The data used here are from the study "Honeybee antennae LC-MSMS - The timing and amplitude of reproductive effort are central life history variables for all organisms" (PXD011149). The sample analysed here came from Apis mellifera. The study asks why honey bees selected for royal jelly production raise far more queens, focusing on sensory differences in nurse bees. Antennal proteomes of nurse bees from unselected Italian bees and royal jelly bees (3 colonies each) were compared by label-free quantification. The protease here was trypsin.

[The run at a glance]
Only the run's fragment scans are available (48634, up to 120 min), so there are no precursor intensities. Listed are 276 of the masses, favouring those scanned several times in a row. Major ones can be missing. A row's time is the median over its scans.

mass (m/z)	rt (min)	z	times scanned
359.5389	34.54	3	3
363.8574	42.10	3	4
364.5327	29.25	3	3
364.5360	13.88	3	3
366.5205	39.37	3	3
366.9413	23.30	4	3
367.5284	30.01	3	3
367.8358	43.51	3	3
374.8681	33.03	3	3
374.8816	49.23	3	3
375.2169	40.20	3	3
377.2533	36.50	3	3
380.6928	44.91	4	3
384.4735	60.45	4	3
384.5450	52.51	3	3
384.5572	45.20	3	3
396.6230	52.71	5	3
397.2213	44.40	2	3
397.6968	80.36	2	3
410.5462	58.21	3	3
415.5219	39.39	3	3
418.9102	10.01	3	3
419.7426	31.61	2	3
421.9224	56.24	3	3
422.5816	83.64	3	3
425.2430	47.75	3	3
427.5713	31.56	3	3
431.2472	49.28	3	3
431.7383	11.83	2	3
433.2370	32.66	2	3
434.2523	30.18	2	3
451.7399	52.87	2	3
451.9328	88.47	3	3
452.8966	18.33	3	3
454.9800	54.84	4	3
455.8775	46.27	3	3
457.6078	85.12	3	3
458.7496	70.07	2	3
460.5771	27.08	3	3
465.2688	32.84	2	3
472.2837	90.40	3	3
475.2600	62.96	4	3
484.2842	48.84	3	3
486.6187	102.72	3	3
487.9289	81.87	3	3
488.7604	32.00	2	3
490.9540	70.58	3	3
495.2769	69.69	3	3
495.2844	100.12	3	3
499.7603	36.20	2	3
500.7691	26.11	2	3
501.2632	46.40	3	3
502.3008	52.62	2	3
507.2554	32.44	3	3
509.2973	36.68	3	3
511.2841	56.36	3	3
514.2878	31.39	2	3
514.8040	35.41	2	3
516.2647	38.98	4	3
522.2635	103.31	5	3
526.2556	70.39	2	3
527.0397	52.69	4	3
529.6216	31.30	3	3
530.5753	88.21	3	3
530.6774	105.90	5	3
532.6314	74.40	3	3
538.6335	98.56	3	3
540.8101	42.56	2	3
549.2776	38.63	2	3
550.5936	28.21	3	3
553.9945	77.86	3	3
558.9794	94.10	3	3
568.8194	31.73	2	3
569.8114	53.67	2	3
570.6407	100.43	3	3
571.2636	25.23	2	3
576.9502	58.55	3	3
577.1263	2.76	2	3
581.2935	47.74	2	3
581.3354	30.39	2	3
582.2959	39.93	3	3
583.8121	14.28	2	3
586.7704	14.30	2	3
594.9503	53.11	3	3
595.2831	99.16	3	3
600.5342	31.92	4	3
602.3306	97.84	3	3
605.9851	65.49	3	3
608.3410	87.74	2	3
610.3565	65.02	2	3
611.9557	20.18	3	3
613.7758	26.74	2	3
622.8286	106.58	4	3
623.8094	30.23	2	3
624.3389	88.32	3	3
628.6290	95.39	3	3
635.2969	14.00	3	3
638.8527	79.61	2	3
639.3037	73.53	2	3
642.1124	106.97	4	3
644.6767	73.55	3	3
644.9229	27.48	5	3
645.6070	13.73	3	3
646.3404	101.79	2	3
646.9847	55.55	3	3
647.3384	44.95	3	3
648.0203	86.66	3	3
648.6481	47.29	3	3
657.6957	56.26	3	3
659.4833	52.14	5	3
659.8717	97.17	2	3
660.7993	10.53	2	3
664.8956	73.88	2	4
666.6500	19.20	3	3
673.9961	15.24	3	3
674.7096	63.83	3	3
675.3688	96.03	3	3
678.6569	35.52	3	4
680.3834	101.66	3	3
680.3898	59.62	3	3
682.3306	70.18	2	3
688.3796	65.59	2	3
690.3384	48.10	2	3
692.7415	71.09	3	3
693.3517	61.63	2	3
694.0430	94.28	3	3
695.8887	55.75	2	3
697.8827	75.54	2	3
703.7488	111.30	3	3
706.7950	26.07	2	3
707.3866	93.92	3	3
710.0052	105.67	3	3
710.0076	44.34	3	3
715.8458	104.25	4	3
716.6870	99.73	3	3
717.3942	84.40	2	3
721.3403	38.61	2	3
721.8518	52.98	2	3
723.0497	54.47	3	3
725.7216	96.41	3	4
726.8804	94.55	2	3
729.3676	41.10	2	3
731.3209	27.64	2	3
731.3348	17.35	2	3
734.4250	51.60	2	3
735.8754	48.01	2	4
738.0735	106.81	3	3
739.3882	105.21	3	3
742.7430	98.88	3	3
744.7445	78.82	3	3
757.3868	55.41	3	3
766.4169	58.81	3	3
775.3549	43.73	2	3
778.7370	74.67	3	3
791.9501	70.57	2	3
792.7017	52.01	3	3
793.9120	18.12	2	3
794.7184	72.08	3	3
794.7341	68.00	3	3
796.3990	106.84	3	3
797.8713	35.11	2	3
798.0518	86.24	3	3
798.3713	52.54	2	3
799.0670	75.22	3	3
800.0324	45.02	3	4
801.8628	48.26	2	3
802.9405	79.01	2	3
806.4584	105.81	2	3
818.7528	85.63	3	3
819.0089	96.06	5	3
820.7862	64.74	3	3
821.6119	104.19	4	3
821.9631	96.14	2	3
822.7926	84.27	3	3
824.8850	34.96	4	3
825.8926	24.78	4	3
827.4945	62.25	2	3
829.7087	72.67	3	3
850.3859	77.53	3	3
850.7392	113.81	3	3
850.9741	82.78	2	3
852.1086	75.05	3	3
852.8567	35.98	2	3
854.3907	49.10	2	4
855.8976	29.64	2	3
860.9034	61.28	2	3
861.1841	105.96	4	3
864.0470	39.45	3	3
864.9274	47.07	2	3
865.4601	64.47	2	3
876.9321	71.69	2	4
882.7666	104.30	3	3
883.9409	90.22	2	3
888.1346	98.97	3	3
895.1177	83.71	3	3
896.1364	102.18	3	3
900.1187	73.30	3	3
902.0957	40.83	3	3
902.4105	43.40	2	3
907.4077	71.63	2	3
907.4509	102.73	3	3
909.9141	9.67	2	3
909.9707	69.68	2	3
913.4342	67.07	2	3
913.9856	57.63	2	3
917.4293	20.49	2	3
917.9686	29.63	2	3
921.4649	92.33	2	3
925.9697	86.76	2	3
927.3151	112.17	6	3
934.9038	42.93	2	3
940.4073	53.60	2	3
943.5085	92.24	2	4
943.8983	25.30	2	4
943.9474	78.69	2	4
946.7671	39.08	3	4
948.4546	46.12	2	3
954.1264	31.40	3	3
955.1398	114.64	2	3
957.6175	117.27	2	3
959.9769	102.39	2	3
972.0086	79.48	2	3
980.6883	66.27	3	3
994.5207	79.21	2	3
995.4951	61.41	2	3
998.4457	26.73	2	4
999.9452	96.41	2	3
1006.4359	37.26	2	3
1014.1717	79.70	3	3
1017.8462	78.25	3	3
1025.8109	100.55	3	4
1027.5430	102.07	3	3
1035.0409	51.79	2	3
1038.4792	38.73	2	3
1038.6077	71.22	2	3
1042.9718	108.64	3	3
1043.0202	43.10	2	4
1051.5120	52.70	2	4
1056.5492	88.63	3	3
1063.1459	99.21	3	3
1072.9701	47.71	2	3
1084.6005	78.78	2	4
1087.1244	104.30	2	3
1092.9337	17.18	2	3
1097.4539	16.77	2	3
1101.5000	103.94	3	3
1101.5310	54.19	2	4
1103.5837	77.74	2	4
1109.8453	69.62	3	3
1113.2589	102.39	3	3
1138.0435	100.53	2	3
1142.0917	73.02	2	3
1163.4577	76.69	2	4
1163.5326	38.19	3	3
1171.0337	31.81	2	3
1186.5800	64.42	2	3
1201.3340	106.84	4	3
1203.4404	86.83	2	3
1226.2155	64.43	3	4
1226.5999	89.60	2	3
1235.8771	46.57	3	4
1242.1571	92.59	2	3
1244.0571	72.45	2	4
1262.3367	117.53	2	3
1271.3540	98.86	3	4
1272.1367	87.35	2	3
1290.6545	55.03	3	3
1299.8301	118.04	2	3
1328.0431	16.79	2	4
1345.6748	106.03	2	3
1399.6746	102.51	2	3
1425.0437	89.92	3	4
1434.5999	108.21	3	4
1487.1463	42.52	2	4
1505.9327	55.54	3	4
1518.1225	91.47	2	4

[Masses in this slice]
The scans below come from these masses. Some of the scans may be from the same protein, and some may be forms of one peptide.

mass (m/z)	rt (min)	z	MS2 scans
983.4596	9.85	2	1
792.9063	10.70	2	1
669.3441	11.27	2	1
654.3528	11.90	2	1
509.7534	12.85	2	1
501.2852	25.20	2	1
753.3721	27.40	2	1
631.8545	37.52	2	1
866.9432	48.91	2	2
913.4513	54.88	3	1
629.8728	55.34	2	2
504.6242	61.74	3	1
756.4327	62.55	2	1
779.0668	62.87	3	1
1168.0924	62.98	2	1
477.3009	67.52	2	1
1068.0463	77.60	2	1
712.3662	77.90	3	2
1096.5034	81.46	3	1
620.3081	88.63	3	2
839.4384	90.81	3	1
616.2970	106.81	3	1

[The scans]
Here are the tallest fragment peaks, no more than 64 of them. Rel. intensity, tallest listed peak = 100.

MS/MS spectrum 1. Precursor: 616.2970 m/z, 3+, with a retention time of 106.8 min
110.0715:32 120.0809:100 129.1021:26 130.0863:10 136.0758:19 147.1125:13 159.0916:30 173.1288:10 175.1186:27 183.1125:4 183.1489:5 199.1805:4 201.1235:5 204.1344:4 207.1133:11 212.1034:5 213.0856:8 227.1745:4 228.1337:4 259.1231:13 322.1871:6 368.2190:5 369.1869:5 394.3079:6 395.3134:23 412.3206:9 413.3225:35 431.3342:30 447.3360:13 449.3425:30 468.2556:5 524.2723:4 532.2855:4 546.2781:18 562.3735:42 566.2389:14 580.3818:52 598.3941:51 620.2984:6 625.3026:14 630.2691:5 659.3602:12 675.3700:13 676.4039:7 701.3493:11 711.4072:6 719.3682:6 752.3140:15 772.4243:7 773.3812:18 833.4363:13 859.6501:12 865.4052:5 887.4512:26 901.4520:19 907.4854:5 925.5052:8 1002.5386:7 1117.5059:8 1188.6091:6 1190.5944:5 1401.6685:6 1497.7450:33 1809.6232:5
Assigned peaks:
| m/z | ion |
|---|---|
| 175.1186 | y1 +R |
| 322.1871 | y2 +F |
| 546.2781 | y4 +SH |
| 659.3602 | y5 +L |
| 1002.5386 | y8 +TEI |
| 1188.6091 | y9 +W |
| 1497.7450 | y12 +PPD |
| 207.1133 | a2 |
| 110.0715 | Imm-H |
| 120.0809 | Imm-F |
| 159.0916 | Imm-W |
Match: FSDPPDWTEILSHFR
Chance of being right: 99%
Also possible: -
From: ATP-binding cassette sub-family E member 1 (551235, A0A7M7GYE0)

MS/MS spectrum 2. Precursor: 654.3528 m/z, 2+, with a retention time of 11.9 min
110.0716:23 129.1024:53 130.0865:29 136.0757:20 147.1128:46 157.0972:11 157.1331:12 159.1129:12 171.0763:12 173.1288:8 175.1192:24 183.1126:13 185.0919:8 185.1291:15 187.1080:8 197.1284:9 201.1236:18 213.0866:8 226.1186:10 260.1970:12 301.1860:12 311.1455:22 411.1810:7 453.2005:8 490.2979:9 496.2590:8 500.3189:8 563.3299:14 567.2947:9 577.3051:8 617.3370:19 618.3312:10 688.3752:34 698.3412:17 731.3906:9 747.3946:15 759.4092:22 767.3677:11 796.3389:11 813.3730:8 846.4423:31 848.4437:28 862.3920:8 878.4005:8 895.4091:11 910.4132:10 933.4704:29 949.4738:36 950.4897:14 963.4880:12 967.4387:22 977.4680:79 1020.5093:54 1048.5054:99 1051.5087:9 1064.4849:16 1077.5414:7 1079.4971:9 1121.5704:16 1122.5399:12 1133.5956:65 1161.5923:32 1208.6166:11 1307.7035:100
Assigned peaks:
| m/z | ion |
|---|---|
| 147.1128 | y1 +K |
| 260.1970 | y2 +I |
| 731.3906 | y7 |
| 1208.6166 | y11 |
| 187.1080 | b2 +VS |
| 577.3051 | b5 +YAR |
| 977.4680 | b9 |
| 1048.5054 | b10 +A |
| 1161.5923 | b11 +I |
| 129.1024 | y1-H2O |
| 130.0865 | y1-NH3 |
| 159.1129 | a2 |
| 949.4738 | a9 |
| 1020.5093 | a10 |
| 1133.5956 | a11 |
| 1307.7035 | prec |
| 136.0757 | Imm-Y |
Match: VSYARPSSEAIK
Chance of being right: 99%
Also possible: -
From: ELAV-like protein 3 isoform X1 (LOC410689, A0A7M7H007)

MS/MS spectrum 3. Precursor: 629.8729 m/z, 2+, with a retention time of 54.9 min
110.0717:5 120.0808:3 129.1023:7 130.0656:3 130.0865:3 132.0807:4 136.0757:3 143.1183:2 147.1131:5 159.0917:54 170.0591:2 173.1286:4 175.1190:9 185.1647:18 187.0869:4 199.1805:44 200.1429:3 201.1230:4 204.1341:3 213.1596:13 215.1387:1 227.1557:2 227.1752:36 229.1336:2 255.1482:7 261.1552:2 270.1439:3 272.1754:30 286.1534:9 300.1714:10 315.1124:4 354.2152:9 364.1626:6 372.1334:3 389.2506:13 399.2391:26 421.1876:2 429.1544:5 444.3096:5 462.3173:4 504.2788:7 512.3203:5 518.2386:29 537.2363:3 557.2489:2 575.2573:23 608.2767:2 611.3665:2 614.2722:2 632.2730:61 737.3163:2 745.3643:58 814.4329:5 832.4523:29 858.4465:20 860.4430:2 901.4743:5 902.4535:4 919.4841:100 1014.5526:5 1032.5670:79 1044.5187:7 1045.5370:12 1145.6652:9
Assigned peaks:
| m/z | ion |
|---|---|
| 175.1190 | y1 +R |
| 389.2506 | y3 +TL |
| 504.2788 | y4 +D |
| 832.4523 | y7 +SLQ |
| 919.4841 | y8 +S |
| 1032.5670 | y9 +I |
| 227.1752 | b2 +IL |
| 901.4743 | y8-H2O |
| 902.4535 | y8-NH3 |
| 1014.5526 | y9-H2O |
| 199.1805 | a2 |
| 173.1286 | internal IS-CO |
| 201.1230 | internal IS |
| 215.1387 | internal TL |
Match: ILISSLQDTLR
Chance of being right: 99%
Also possible: -
From: Cleavage and polyadenylation specificity factor subunit 6 (LOC551973, A0A7M7IIC5)
Apparently also in the isolation window: IVWIIGGPGC(cam)GK [z=2] - y1 147.1131, y2 204.1341, b2 213.1596, y3 364.1626, b3 399.2391, y4 421.1876, b4 512.3203, y5 518.2386, y6 575.2573, y8 745.3643, y9 858.4465

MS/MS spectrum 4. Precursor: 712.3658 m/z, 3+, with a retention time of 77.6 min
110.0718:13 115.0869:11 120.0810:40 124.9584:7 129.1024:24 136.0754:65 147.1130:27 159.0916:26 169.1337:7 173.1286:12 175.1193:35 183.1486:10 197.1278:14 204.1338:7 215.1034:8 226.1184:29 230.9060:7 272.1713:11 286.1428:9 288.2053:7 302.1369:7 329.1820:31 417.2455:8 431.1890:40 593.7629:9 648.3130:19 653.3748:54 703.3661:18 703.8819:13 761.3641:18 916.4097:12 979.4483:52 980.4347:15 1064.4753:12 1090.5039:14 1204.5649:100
Assigned peaks:
| m/z | ion |
|---|---|
| 175.1193 | y1 +R |
| 288.2053 | y2 +I |
| 417.2455 | y3 +E |
| 979.4483 | y8 |
| 1204.5649 | y10 +PQ |
| 329.1820 | b3 +TNL |
| 226.1184 | internal PQ |
| 136.0754 | Imm-Y |
Match: TNLIVNYLPQSMTQDEIR
Chance of being right: 90%
Also possible: -
From: ELAV-like protein 3 isoform X1 (LOC410689, A0A7M7H007)

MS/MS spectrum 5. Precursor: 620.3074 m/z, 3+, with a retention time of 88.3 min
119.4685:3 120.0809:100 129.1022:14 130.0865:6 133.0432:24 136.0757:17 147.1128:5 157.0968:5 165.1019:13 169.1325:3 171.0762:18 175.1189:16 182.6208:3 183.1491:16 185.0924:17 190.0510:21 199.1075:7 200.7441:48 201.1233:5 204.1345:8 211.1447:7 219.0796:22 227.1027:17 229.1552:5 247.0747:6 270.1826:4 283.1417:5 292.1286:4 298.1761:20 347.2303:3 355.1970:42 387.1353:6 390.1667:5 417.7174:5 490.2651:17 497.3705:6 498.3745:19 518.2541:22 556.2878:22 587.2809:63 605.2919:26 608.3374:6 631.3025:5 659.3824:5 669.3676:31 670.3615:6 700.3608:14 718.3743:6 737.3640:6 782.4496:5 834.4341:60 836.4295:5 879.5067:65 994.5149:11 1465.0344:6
Assigned peaks: no assignments
Match: no reliable match

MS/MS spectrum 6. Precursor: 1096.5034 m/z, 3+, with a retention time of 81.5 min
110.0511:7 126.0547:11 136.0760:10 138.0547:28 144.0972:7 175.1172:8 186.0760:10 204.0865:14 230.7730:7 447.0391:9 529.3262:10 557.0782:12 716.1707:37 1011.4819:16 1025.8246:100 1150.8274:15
Assigned peaks: no assignments
Match: no confident match

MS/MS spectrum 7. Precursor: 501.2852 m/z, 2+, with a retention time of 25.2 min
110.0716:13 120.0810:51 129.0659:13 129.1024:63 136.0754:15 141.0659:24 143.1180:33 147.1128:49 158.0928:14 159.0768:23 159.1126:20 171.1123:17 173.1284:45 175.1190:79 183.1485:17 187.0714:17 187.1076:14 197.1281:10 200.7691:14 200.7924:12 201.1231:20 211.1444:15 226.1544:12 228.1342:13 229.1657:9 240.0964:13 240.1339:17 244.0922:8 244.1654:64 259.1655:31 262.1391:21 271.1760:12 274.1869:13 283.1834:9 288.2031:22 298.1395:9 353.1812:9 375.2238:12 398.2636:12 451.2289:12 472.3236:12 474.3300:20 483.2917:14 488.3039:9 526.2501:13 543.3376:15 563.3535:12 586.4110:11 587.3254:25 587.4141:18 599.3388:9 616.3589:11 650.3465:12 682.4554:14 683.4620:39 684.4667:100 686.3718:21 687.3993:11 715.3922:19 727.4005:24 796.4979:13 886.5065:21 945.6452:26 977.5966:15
Assigned peaks:
| m/z | ion |
|---|---|
| 147.1128 | y1 +K |
| 262.1391 | y2 +D |
| 375.2238 | y3 +L |
| 488.3039 | y4 +L |
| 616.3589 | y5 +Q |
| 159.0768 | b2 +GT |
| 129.1024 | y1-H2O |
| 599.3388 | y5-NH3 |
| 727.4005 | y6-NH3 |
| 141.0659 | b2-H2O |
| 240.1339 | b3-H2O |
Match: GTVQQLLDK
Chance of being right: 90%
Also possible: -
From: ATP-binding cassette sub-family E member 1 (551235, A0A7M7GYE0)

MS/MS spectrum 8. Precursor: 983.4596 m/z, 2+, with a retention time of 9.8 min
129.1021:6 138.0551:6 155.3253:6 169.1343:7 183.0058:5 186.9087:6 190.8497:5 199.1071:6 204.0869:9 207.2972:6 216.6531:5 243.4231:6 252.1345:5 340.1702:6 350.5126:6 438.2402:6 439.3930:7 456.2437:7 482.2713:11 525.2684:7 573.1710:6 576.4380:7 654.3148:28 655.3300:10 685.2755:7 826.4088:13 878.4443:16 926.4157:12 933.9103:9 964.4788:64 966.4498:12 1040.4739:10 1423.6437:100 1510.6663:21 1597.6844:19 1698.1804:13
Assigned peaks:
| m/z | ion |
|---|---|
| 926.4157 | y10 |
| 1040.4739 | y11 +N |
| 1423.6437 | y15 |
| 1510.6663 | y16 +S |
| 1597.6844 | y17 +S |
| 933.9103 | y20++ +PTA |
| 456.2437 | b5 |
| 438.2402 | b5-H2O |
| 525.2684 | b6-H2O |
| 169.1343 | a2 |
| 199.1071 | internal PT |
Match: VPTASSPANTNSSSSSATGSR
Chance of being right: 90%
Also possible: -
From: Protein alan shepard (LOC409893, A0A7M7GVP0)

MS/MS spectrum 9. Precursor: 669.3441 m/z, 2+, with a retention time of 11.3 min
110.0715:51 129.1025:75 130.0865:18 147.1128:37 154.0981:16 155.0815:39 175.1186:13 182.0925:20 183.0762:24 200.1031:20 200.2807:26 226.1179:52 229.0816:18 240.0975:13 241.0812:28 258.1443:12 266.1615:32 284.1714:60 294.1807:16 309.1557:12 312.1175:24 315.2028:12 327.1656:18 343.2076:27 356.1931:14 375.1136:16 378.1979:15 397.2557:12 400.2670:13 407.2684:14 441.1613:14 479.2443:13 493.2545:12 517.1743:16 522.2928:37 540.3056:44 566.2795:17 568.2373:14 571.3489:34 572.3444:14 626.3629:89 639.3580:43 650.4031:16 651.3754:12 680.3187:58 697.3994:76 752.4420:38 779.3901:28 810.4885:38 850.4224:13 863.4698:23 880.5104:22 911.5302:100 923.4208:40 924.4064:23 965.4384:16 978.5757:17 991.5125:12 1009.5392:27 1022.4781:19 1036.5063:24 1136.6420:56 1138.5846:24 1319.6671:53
Assigned peaks:
| m/z | ion |
|---|---|
| 147.1128 | y1 +K |
| 284.1714 | y2 +H |
| 397.2557 | y3 +I |
| 639.3580 | y5 +NQ |
| 752.4420 | y6 +L |
| 1009.5392 | y8 +EQ |
| 1138.5846 | y9 +E |
| 200.1031 | b2 +QA |
| 129.1025 | y1-H2O |
| 130.0865 | y1-NH3 |
| 266.1615 | y2-H2O |
| 863.4698 | y7-NH3 |
| 182.0925 | b2-H2O |
| 183.0762 | b2-NH3 |
| 312.1175 | b3-NH3 |
| 441.1613 | b4-NH3 |
| 568.2373 | b5-H2O |
| 923.4208 | b8-H2O |
| 924.4064 | b8-NH3 |
| 1036.5063 | b9-H2O |
| 356.1931 | internal QLN |
| 493.2545 | internal NQIH |
| 110.0715 | Imm-H |
Match: QAEEQLNQIHK
Chance of being right: 99%
Also possible: -
From: Importin-7 (LOC551725, A0A7M7L3C6)

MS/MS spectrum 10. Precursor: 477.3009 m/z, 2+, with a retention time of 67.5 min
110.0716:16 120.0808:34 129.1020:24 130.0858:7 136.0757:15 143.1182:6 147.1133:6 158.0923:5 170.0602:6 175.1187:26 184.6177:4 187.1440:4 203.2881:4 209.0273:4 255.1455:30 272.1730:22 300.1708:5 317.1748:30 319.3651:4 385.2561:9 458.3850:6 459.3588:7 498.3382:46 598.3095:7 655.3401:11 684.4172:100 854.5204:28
Assigned peaks:
| m/z | ion |
|---|---|
| 175.1187 | y1 +R |
| 272.1730 | y2 +P |
| 385.2561 | y3 +L |
| 498.3382 | y4 +L |
| 684.4172 | y5 +W |
| 854.5204 | y7 +GI |
| 158.0923 | y1-NH3 |
| 255.1455 | y2-NH3 |
| 129.1020 | a2 |
| 300.1708 | internal IW |
Match: VGIWLLPR
Chance of being right: 99%
Also possible: -
From: Protein alan shepard (LOC409893, A0A7M7GVP0)

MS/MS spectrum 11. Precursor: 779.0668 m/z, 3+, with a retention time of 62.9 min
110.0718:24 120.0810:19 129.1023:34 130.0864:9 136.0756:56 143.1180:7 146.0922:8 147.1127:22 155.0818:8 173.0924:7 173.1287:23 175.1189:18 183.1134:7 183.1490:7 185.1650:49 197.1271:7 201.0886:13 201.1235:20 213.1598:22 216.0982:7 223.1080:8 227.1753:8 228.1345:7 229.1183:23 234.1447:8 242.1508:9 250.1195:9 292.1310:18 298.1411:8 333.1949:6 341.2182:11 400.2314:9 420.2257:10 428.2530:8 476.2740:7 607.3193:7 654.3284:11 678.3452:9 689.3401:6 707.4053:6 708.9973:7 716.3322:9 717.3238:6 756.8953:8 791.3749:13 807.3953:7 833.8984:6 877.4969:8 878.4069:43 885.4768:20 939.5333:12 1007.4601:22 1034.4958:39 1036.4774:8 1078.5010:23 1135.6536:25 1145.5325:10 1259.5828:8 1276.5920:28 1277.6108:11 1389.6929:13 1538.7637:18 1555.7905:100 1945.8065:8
Assigned peaks:
| m/z | ion |
|---|---|
| 147.1127 | y1 +K |
| 333.1949 | y2 +W |
| 420.2257 | y3 +S |
| 654.3284 | y5 +AY |
| 791.3749 | y6 +H |
| 878.4069 | y7 +S |
| 1034.4958 | y9 +GV |
| 1276.5920 | y11 +NQ |
| 1389.6929 | y12 +I |
| 833.8984 | y14++ +NY |
| 213.1598 | b2 +VI |
| 341.2182 | b3 +Q |
| 129.1023 | y1-H2O |
| 130.0864 | y1-NH3 |
| 1145.5325 | y10-NH3 |
| 1259.5828 | y11-NH3 |
| 185.1650 | a2 |
| 110.0718 | Imm-H |
| 136.0756 | Imm-Y |
Match: VIQQSINYINQGVSHAYSWK
Chance of being right: 99%
Also possible: -
From: Importin-7 (LOC551725, A0A7M7L3C6)

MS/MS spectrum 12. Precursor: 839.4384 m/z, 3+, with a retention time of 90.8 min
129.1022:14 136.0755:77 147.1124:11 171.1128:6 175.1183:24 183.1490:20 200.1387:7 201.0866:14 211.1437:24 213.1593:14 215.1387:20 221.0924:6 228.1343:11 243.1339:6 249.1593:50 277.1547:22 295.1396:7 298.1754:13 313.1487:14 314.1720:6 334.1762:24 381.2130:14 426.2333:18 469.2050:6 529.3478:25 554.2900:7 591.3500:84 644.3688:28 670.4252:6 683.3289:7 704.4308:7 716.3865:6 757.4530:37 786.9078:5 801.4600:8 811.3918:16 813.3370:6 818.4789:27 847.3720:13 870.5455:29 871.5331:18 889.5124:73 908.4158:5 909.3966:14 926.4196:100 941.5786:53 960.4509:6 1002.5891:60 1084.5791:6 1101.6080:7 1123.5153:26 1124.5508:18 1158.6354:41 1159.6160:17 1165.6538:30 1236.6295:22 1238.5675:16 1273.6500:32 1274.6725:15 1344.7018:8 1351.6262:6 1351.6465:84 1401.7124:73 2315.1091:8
Assigned peaks:
| m/z | ion |
|---|---|
| 147.1124 | y1 +K |
| 381.2130 | y3 +SF |
| 591.3500 | y5 +PL |
| 704.4308 | y6 +L |
| 818.4789 | y7 +N |
| 889.5124 | y8 +A |
| 1002.5891 | y9 +I |
| 1165.6538 | y10 +Y |
| 211.1437 | b2 +LP |
| 298.1754 | b3 +S |
| 426.2333 | b4 +Q |
| 554.2900 | b5 +Q |
| 683.3289 | b6 +E |
| 811.3918 | b7 +Q |
| 926.4196 | b8 +D |
| 1238.5675 | b11 +PTN |
| 1351.6465 | b12 +L |
| 129.1022 | y1-H2O |
| 277.1547 | y2-NH3 |
| 908.4158 | b8-H2O |
| 909.3966 | b8-NH3 |
| 183.1490 | a2 |
| 200.1387 | internal NL-CO |
| 228.1343 | internal NL |
| 295.1396 | internal PSQ-H2O |
| 313.1487 | internal PSQ |
| 136.0755 | Imm-Y |
Match: LPSQQEQDPTNLYIANLPLSFK
Chance of being right: 99%
Also possible: -
From: Protein alan shepard (LOC409893, A0A7M7GVP0)
Apparently also in the isolation window: LYGADGC(cam)ALIDLLQR [z=2] - y1 175.1183, b3 334.1762, y4 529.3478, y5 644.3688, y6 757.4530, y8 941.5786, y9 1101.6080, y11 1273.6500, y13 1401.7124

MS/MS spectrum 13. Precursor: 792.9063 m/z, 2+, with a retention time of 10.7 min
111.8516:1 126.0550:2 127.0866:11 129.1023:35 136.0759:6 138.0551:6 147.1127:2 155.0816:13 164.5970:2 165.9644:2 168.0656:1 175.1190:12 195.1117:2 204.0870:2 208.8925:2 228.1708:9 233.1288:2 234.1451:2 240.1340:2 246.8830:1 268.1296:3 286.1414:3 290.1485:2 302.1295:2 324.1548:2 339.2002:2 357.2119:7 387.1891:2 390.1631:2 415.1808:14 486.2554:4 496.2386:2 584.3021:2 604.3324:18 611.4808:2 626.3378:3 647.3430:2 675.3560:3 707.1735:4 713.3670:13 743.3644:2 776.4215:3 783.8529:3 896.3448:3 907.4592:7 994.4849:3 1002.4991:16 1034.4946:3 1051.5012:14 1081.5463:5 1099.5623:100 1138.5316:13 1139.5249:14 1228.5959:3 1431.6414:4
Assigned peaks:
| m/z | ion |
|---|---|
| 147.1127 | y1 +K |
| 234.1451 | y2 +S |
| 604.3324 | y6 |
| 675.3560 | y7 +A |
| 776.4215 | y8 +T |
| 1002.4991 | y10 +PE |
| 1099.5623 | y11 +P |
| 1228.5959 | y12 +E |
| 743.3644 | y14++ +KE |
| 228.1708 | b2 +VK |
| 357.2119 | b3 +E |
| 486.2554 | b4 +E |
| 129.1023 | y1-H2O |
| 1081.5463 | y11-H2O |
| 339.2002 | b3-H2O |
| 195.1117 | internal PP |
| 324.1548 | internal EPP |
| 387.1891 | internal KEE |
| 496.2386 | internal PPETA |
Match: VKEEPPETAPVSSSK
Chance of being right: 99%
Also possible: -
From: Cleavage and polyadenylation specificity factor subunit 6 (LOC551973, A0A7M7IIC5)
Apparently also in the isolation window: GPYESGSGHSSGLGHR [z=2] - b2 155.0816, y1 175.1190, y6 626.3378, y7 713.3670, y10 994.4849, y11 1051.5012, y12 1138.5316

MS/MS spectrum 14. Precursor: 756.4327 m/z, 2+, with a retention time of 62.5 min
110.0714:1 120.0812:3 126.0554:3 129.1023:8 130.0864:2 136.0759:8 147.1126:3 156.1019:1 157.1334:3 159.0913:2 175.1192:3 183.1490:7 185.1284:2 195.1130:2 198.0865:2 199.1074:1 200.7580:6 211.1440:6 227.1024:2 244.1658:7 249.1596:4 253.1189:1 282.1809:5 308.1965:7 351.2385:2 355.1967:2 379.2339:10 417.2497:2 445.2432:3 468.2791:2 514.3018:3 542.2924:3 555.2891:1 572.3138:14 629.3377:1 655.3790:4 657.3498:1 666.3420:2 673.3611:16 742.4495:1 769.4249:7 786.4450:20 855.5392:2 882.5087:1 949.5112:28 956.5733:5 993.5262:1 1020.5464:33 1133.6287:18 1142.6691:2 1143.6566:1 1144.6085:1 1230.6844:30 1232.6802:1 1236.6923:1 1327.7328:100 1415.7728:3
Assigned peaks:
| m/z | ion |
|---|---|
| 175.1192 | y1 +R |
| 572.3138 | y5 |
| 673.3611 | y6 +T |
| 786.4450 | y7 +L |
| 949.5112 | y8 +Y |
| 1020.5464 | y9 +A |
| 1133.6287 | y10 +L |
| 1230.6844 | y11 +P |
| 1327.7328 | y12 +P |
| 185.1284 | b2 +AI |
| 282.1809 | b3 +P |
| 379.2339 | b4 +P |
| 1236.6923 | b12 |
| 555.2891 | y5-NH3 |
| 769.4249 | y7-NH3 |
| 157.1334 | a2 |
| 351.2385 | a4 |
| 183.1490 | internal IP-CO |
| 195.1130 | internal PP |
| 199.1074 | internal TP |
| 211.1440 | internal IP |
| 308.1965 | internal IPP |
| 445.2432 | internal PLAY |
| 655.3790 | internal PPLAYL |
| 136.0759 | Imm-Y |
Match: AIPPLAYLTPQATR
Chance of being right: 99%
Also possible: -
From: ELAV-like protein 3 isoform X1 (LOC410689, A0A7M7H007)

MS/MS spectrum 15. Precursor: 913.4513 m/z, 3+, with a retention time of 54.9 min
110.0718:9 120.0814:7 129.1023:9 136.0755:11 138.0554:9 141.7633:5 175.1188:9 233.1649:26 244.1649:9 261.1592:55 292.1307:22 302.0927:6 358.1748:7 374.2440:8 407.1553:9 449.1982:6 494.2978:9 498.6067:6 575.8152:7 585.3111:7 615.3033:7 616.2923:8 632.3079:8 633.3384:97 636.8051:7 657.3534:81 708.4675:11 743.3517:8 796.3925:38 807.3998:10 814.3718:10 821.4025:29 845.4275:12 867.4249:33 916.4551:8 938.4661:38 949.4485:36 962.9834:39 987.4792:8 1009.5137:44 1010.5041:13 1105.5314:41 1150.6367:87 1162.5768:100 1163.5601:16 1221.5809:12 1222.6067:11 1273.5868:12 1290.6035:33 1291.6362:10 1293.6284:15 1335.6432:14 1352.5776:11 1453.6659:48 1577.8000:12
Assigned peaks:
| m/z | ion |
|---|---|
| 175.1188 | y1 +R |
| 633.3384 | y5 |
| 796.3925 | y6 +Y |
| 867.4249 | y7 +A |
| 938.4661 | y8 +A |
| 1009.5137 | y9 +A |
| 1222.6067 | y12 +AAA |
| 962.9834 | y20++ |
| 358.1748 | b5 |
| 743.3517 | b9 |
| 814.3718 | b10 +A |
| 110.0718 | Imm-H |
| 136.0755 | Imm-Y |
Match: ASGAAAWGAAPPSHAAAAAAAAAAYPPYTR
Chance of being right: 90%
Also possible: -
From: Protein alan shepard (LOC409893, A0A7M7GVP0)

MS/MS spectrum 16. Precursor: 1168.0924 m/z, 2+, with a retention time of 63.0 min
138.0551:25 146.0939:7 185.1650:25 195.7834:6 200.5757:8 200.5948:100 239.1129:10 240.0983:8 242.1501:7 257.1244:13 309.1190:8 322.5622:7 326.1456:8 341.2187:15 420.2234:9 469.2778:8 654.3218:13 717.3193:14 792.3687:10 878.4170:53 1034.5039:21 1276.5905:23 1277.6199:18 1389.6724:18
Same neutral mass as scan 11, in a different charge state and at about the same time. The peaks in common include that scan's b3, y3, y5, y7, y9, y11 and y12.
Assigned peaks:
| m/z | ion |
|---|---|
| 420.2234 | y3 +SWK |
| 654.3218 | y5 +AY |
| 878.4170 | y7 +SH |
| 1034.5039 | y9 +GV |
| 1276.5905 | y11 +NQ |
| 1389.6724 | y12 +I |
| 341.2187 | b3 +VIQ |
| 469.2778 | b4 +Q |
| 185.1650 | a2 |
| 242.1501 | internal IQ |
| 257.1244 | internal QQ |
Match: VIQQSINYINQGVSHAYSWK
Chance of being right: 90%
Also possible: -
From: Importin-7 (LOC551725, A0A7M7L3C6)

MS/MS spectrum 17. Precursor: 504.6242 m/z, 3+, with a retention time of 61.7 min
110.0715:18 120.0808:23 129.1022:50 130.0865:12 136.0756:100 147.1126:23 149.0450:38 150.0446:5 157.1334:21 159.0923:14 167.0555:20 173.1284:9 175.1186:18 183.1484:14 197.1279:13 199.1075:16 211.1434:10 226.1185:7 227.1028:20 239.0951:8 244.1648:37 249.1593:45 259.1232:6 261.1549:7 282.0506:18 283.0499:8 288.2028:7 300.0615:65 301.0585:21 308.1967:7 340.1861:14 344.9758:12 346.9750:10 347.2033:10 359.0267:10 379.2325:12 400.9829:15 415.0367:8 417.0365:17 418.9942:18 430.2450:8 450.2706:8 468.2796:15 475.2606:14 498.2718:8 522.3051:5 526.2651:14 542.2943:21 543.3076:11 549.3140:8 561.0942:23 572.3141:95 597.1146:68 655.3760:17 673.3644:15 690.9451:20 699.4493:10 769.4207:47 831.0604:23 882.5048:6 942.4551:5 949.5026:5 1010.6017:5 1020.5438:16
The same neutral mass as scan 14, at another charge. Recurring here: scan 14's b4, y1, y5, y6, y8 and y9.
Assigned peaks:
| m/z | ion |
|---|---|
| 175.1186 | y1 +R |
| 347.2033 | y3 +AT |
| 475.2606 | y4 +Q |
| 572.3141 | y5 +P |
| 673.3644 | y6 +T |
| 949.5026 | y8 +YL |
| 1020.5438 | y9 +A |
| 379.2325 | b4 |
| 769.4207 | y7-NH3 |
| 157.1334 | a2 |
| 308.1967 | internal IPP |
| 542.2943 | internal PPLAY |
| 655.3760 | internal PPLAYL |
| 136.0756 | Imm-Y |
Match: AIPPLAYLTPQATR
Chance of being right: 99%
Also possible: -
From: ELAV-like protein 3 isoform X1 (LOC410689, A0A7M7H007)

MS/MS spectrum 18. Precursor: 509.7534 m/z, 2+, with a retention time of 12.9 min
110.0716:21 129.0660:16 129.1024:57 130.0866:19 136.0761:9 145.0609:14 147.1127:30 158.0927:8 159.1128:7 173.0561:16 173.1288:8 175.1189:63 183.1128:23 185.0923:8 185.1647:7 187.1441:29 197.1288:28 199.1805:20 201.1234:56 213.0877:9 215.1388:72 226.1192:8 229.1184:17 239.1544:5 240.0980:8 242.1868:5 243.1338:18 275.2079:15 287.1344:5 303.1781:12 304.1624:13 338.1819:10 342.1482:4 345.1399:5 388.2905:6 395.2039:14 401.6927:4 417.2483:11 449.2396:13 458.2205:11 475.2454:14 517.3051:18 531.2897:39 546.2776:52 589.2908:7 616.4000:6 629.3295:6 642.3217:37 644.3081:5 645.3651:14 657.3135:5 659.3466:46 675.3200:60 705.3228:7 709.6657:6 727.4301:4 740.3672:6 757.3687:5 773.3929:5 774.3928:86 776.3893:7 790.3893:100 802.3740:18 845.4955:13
Assigned peaks:
| m/z | ion |
|---|---|
| 175.1189 | y1 +R |
| 304.1624 | y2 +E |
| 417.2483 | y3 +I |
| 531.2897 | y4 +N |
| 659.3466 | y5 +Q |
| 790.3893 | y6 +M |
| 229.1184 | b2 +EV |
| 158.0927 | y1-NH3 |
| 287.1344 | y2-NH3 |
| 642.3217 | y5-NH3 |
| 342.1482 | b3-H2O |
| 201.1234 | a2 |
Match: EVMQNIER
Chance of being right: 99%
Also possible: -
From: Importin-7 (LOC551725, A0A7M7L3C6)

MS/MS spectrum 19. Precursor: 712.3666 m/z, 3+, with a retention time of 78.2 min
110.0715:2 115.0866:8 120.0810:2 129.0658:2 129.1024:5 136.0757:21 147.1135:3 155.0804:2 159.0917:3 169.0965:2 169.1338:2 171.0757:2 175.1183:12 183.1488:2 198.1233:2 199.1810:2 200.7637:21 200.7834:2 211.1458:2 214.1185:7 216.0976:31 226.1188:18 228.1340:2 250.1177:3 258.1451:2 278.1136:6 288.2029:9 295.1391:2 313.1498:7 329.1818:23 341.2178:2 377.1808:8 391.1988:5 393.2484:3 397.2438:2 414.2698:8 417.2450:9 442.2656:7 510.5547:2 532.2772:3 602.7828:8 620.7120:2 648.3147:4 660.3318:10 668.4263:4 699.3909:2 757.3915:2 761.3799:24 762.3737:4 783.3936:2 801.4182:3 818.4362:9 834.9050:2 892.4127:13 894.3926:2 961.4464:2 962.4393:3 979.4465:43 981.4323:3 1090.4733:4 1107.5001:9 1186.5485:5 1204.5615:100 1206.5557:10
Same precursor as scan 4. Recurring here: that scan's b3, y1, y2, y3, y8 and y10.
Assigned peaks:
| m/z | ion |
|---|---|
| 175.1183 | y1 +R |
| 288.2029 | y2 +I |
| 417.2450 | y3 +E |
| 532.2772 | y4 +D |
| 660.3318 | y5 +Q |
| 761.3799 | y6 +T |
| 892.4127 | y7 +M |
| 979.4465 | y8 +S |
| 1107.5001 | y9 +Q |
| 1204.5615 | y10 +P |
| 602.7828 | y10++ |
| 216.0976 | b2 +TN |
| 329.1818 | b3 +L |
| 442.2656 | b4 +I |
| 818.4362 | b7 +VNY |
| 961.4464 | y8-H2O |
| 1090.4733 | y9-NH3 |
| 1186.5485 | y10-H2O |
| 801.4182 | b7-NH3 |
| 414.2698 | a4 |
| 183.1488 | internal LP-CO |
| 198.1233 | internal PQ-CO |
| 211.1458 | internal LP |
| 214.1185 | internal VN |
| 226.1188 | internal PQ |
| 228.1340 | internal NL |
| 250.1177 | internal NY-CO |
| 278.1136 | internal NY |
| 295.1391 | internal PQS-H2O |
| 313.1498 | internal PQS |
| 341.2178 | internal NLI |
| 377.1808 | internal VNY |
| 391.1988 | internal NYL |
| 136.0757 | Imm-Y |
Match: TNLIVNYLPQSMTQDEIR
Chance of being right: 99%
Also possible: -
From: ELAV-like protein 3 isoform X1 (LOC410689, A0A7M7H007)

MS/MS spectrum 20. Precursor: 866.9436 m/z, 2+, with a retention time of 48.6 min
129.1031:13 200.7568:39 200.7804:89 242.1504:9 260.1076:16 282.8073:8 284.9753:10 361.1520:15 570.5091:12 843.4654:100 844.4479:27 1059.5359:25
Assigned peaks:
| m/z | ion |
|---|---|
| 843.4654 | y8 |
| 1059.5359 | y10 +TD |
| 260.1076 | b2 +VC(cam) |
| 361.1520 | b3 +T |
| 129.1031 | y1-H2O |
Match: VC(cam)TLSITDPGNSDIIK
Chance of being right: 90%
Also possible: -
From: Large ribosomal subunit protein eL30 (411380, A0A7M7R6X9)

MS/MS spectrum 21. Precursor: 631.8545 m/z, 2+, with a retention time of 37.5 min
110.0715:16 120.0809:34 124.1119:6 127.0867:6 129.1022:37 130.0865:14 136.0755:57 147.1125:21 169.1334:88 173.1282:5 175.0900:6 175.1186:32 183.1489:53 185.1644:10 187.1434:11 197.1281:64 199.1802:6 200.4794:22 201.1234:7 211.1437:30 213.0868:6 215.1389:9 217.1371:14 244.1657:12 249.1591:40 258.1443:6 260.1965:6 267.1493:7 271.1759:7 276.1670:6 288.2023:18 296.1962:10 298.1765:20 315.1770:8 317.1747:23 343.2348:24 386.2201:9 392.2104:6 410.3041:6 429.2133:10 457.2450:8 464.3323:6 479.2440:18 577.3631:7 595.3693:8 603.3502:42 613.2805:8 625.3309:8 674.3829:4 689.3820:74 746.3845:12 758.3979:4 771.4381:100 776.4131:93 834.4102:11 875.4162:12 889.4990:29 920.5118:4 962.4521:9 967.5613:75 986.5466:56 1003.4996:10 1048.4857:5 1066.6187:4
Assigned peaks:
| m/z | ion |
|---|---|
| 147.1125 | y1 +K |
| 392.2104 | y4 +STG |
| 479.2440 | y5 +S |
| 689.3820 | y7 +PL |
| 776.4131 | y8 +S |
| 889.4990 | y9 +L |
| 986.5466 | y10 +P |
| 129.1022 | y1-H2O |
| 130.0865 | y1-NH3 |
| 758.3979 | y8-H2O |
| 249.1591 | a2 |
| 298.1765 | internal PLS |
| 136.0755 | Imm-Y |
Match: YIPLSPLSSTGK
Chance of being right: 99%
Also possible: -
From: ELAV-like protein 3 isoform X1 (LOC410689, A0A7M7H007)
Apparently also in the isolation window: VPVPVPAPYPVK [z=2] - b2 197.1281, b3 296.1962, y3 343.2348, y5 603.3502, y6 674.3829, y7 771.4381, y9 967.5613

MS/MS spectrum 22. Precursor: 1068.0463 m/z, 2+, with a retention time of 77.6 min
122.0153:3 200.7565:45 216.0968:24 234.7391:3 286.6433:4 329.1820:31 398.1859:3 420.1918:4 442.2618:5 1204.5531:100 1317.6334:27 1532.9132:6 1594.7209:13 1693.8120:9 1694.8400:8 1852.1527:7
Same neutral mass as scan 19, at another charge. Shared peaks include scan 19's b2, b3, b4 and y10.
Assigned peaks:
| m/z | ion |
|---|---|
| 1204.5531 | y10 |
| 1317.6334 | y11 +L |
| 1594.7209 | y13 +NY |
| 1693.8120 | y14 +V |
| 216.0968 | b2 +TN |
| 329.1820 | b3 +L |
| 442.2618 | b4 +I |
Match: TNLIVNYLPQSMTQDEIR
Chance of being right: 90%
Also possible: -
From: ELAV-like protein 3 isoform X1 (LOC410689, A0A7M7H007)

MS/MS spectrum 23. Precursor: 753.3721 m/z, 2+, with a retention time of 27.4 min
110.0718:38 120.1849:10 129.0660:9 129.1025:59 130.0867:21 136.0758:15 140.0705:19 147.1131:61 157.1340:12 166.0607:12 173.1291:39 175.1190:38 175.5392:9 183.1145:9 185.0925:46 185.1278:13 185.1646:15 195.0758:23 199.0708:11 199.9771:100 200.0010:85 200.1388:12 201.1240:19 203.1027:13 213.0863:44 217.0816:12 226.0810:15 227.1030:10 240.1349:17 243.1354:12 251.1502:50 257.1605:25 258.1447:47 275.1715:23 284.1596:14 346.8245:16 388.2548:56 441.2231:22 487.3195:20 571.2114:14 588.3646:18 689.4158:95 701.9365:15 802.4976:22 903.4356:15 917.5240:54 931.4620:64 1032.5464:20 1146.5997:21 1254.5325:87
Assigned peaks:
| m/z | ion |
|---|---|
| 147.1131 | y1 +K |
| 275.1715 | y2 +Q |
| 388.2548 | y3 +I |
| 487.3195 | y4 +V |
| 588.3646 | y5 +T |
| 689.4158 | y6 +T |
| 802.4976 | y7 +L |
| 917.5240 | y8 +D |
| 1032.5464 | y9 +D |
| 1146.5997 | y10 +N |
| 129.1025 | y1-H2O |
| 130.0867 | y1-NH3 |
| 257.1605 | y2-H2O |
| 258.1447 | y2-NH3 |
| 213.0863 | b2-H2O |
| 203.1027 | a2 |
Match: ETENDDLTTVIQK
Chance of being right: 99%
Also possible: -
From: Importin-7 (LOC551725, A0A7M7L3C6)

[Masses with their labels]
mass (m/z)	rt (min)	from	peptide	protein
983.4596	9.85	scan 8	VPTASSPANTNSSSSSATGSR	Protein alan shepard (A0A7M7GVP0)
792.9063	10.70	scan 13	VKEEPPETAPVSSSK	Cleavage and polyadenylation specificity factor subunit 6 (A0A7M7IIC5)
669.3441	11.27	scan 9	QAEEQLNQIHK	Importin-7 (A0A7M7L3C6)
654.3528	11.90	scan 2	VSYARPSSEAIK	ELAV-like protein 3 isoform X1 (A0A7M7H007)
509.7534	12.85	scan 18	EVMQNIER	Importin-7 (A0A7M7L3C6)
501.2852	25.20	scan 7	GTVQQLLDK	ATP-binding cassette sub-family E member 1 (A0A7M7GYE0)
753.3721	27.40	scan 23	ETENDDLTTVIQK	Importin-7 (A0A7M7L3C6)
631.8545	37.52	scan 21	YIPLSPLSSTGK	ELAV-like protein 3 isoform X1 (A0A7M7H007)
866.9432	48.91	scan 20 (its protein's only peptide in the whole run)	VC(cam)TLSITDPGNSDIIK	Large ribosomal subunit protein eL30 (A0A7M7R6X9) (rests on one peptide)
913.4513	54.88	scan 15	ASGAAAWGAAPPSHAAAAAAAAAAYPPYTR	Protein alan shepard (A0A7M7GVP0)
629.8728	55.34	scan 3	ILISSLQDTLR	Cleavage and polyadenylation specificity factor subunit 6 (A0A7M7IIC5)
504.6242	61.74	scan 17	AIPPLAYLTPQATR	ELAV-like protein 3 isoform X1 (A0A7M7H007)
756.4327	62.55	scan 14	AIPPLAYLTPQATR	ELAV-like protein 3 isoform X1 (A0A7M7H007)
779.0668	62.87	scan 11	VIQQSINYINQGVSHAYSWK	Importin-7 (A0A7M7L3C6)
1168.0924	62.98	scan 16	VIQQSINYINQGVSHAYSWK	Importin-7 (A0A7M7L3C6)
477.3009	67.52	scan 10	VGIWLLPR	Protein alan shepard (A0A7M7GVP0)
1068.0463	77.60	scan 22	TNLIVNYLPQSMTQDEIR	ELAV-like protein 3 isoform X1 (A0A7M7H007)
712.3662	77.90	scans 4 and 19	TNLIVNYLPQSMTQDEIR	ELAV-like protein 3 isoform X1 (A0A7M7H007)
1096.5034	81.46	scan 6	unassigned	-
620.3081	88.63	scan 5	unassigned	-
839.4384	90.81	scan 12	LPSQQEQDPTNLYIANLPLSFK	Protein alan shepard (A0A7M7GVP0)
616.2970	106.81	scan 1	FSDPPDWTEILSHFR	ATP-binding cassette sub-family E member 1 (A0A7M7GYE0)

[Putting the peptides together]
- Scans 1 and 7: 2 peptides of ATP-binding cassette sub-family E member 1 (551235, A0A7M7GYE0). These scans cover residues 142-156 and 190-198 of its 608 residues.
- Scans 2, 4, 14, 17, 19, 21 and 22: 4 peptides of ELAV-like protein 3 isoform X1 (LOC410689, A0A7M7H007). These scans cover residues 28-45, 101-112, 230-243 and 258-269 of its 388 residues.
- Scans 3 and 13: 2 peptides of Cleavage and polyadenylation specificity factor subunit 6 (LOC551973, A0A7M7IIC5). These scans cover residues 612-622 and 733-747 of its 805 residues.
- Scans 8, 10, 12 and 15: 4 peptides of Protein alan shepard (LOC409893, A0A7M7GVP0). These scans cover residues 109-138, 181-201 and 298-327 of its 556 residues.
- Scans 9, 11, 16, 18 and 23: 4 peptides of Importin-7 (LOC551725, A0A7M7L3C6). These scans cover residues 21-31, 321-340, 552-564 and 984-991 of its 1057 residues.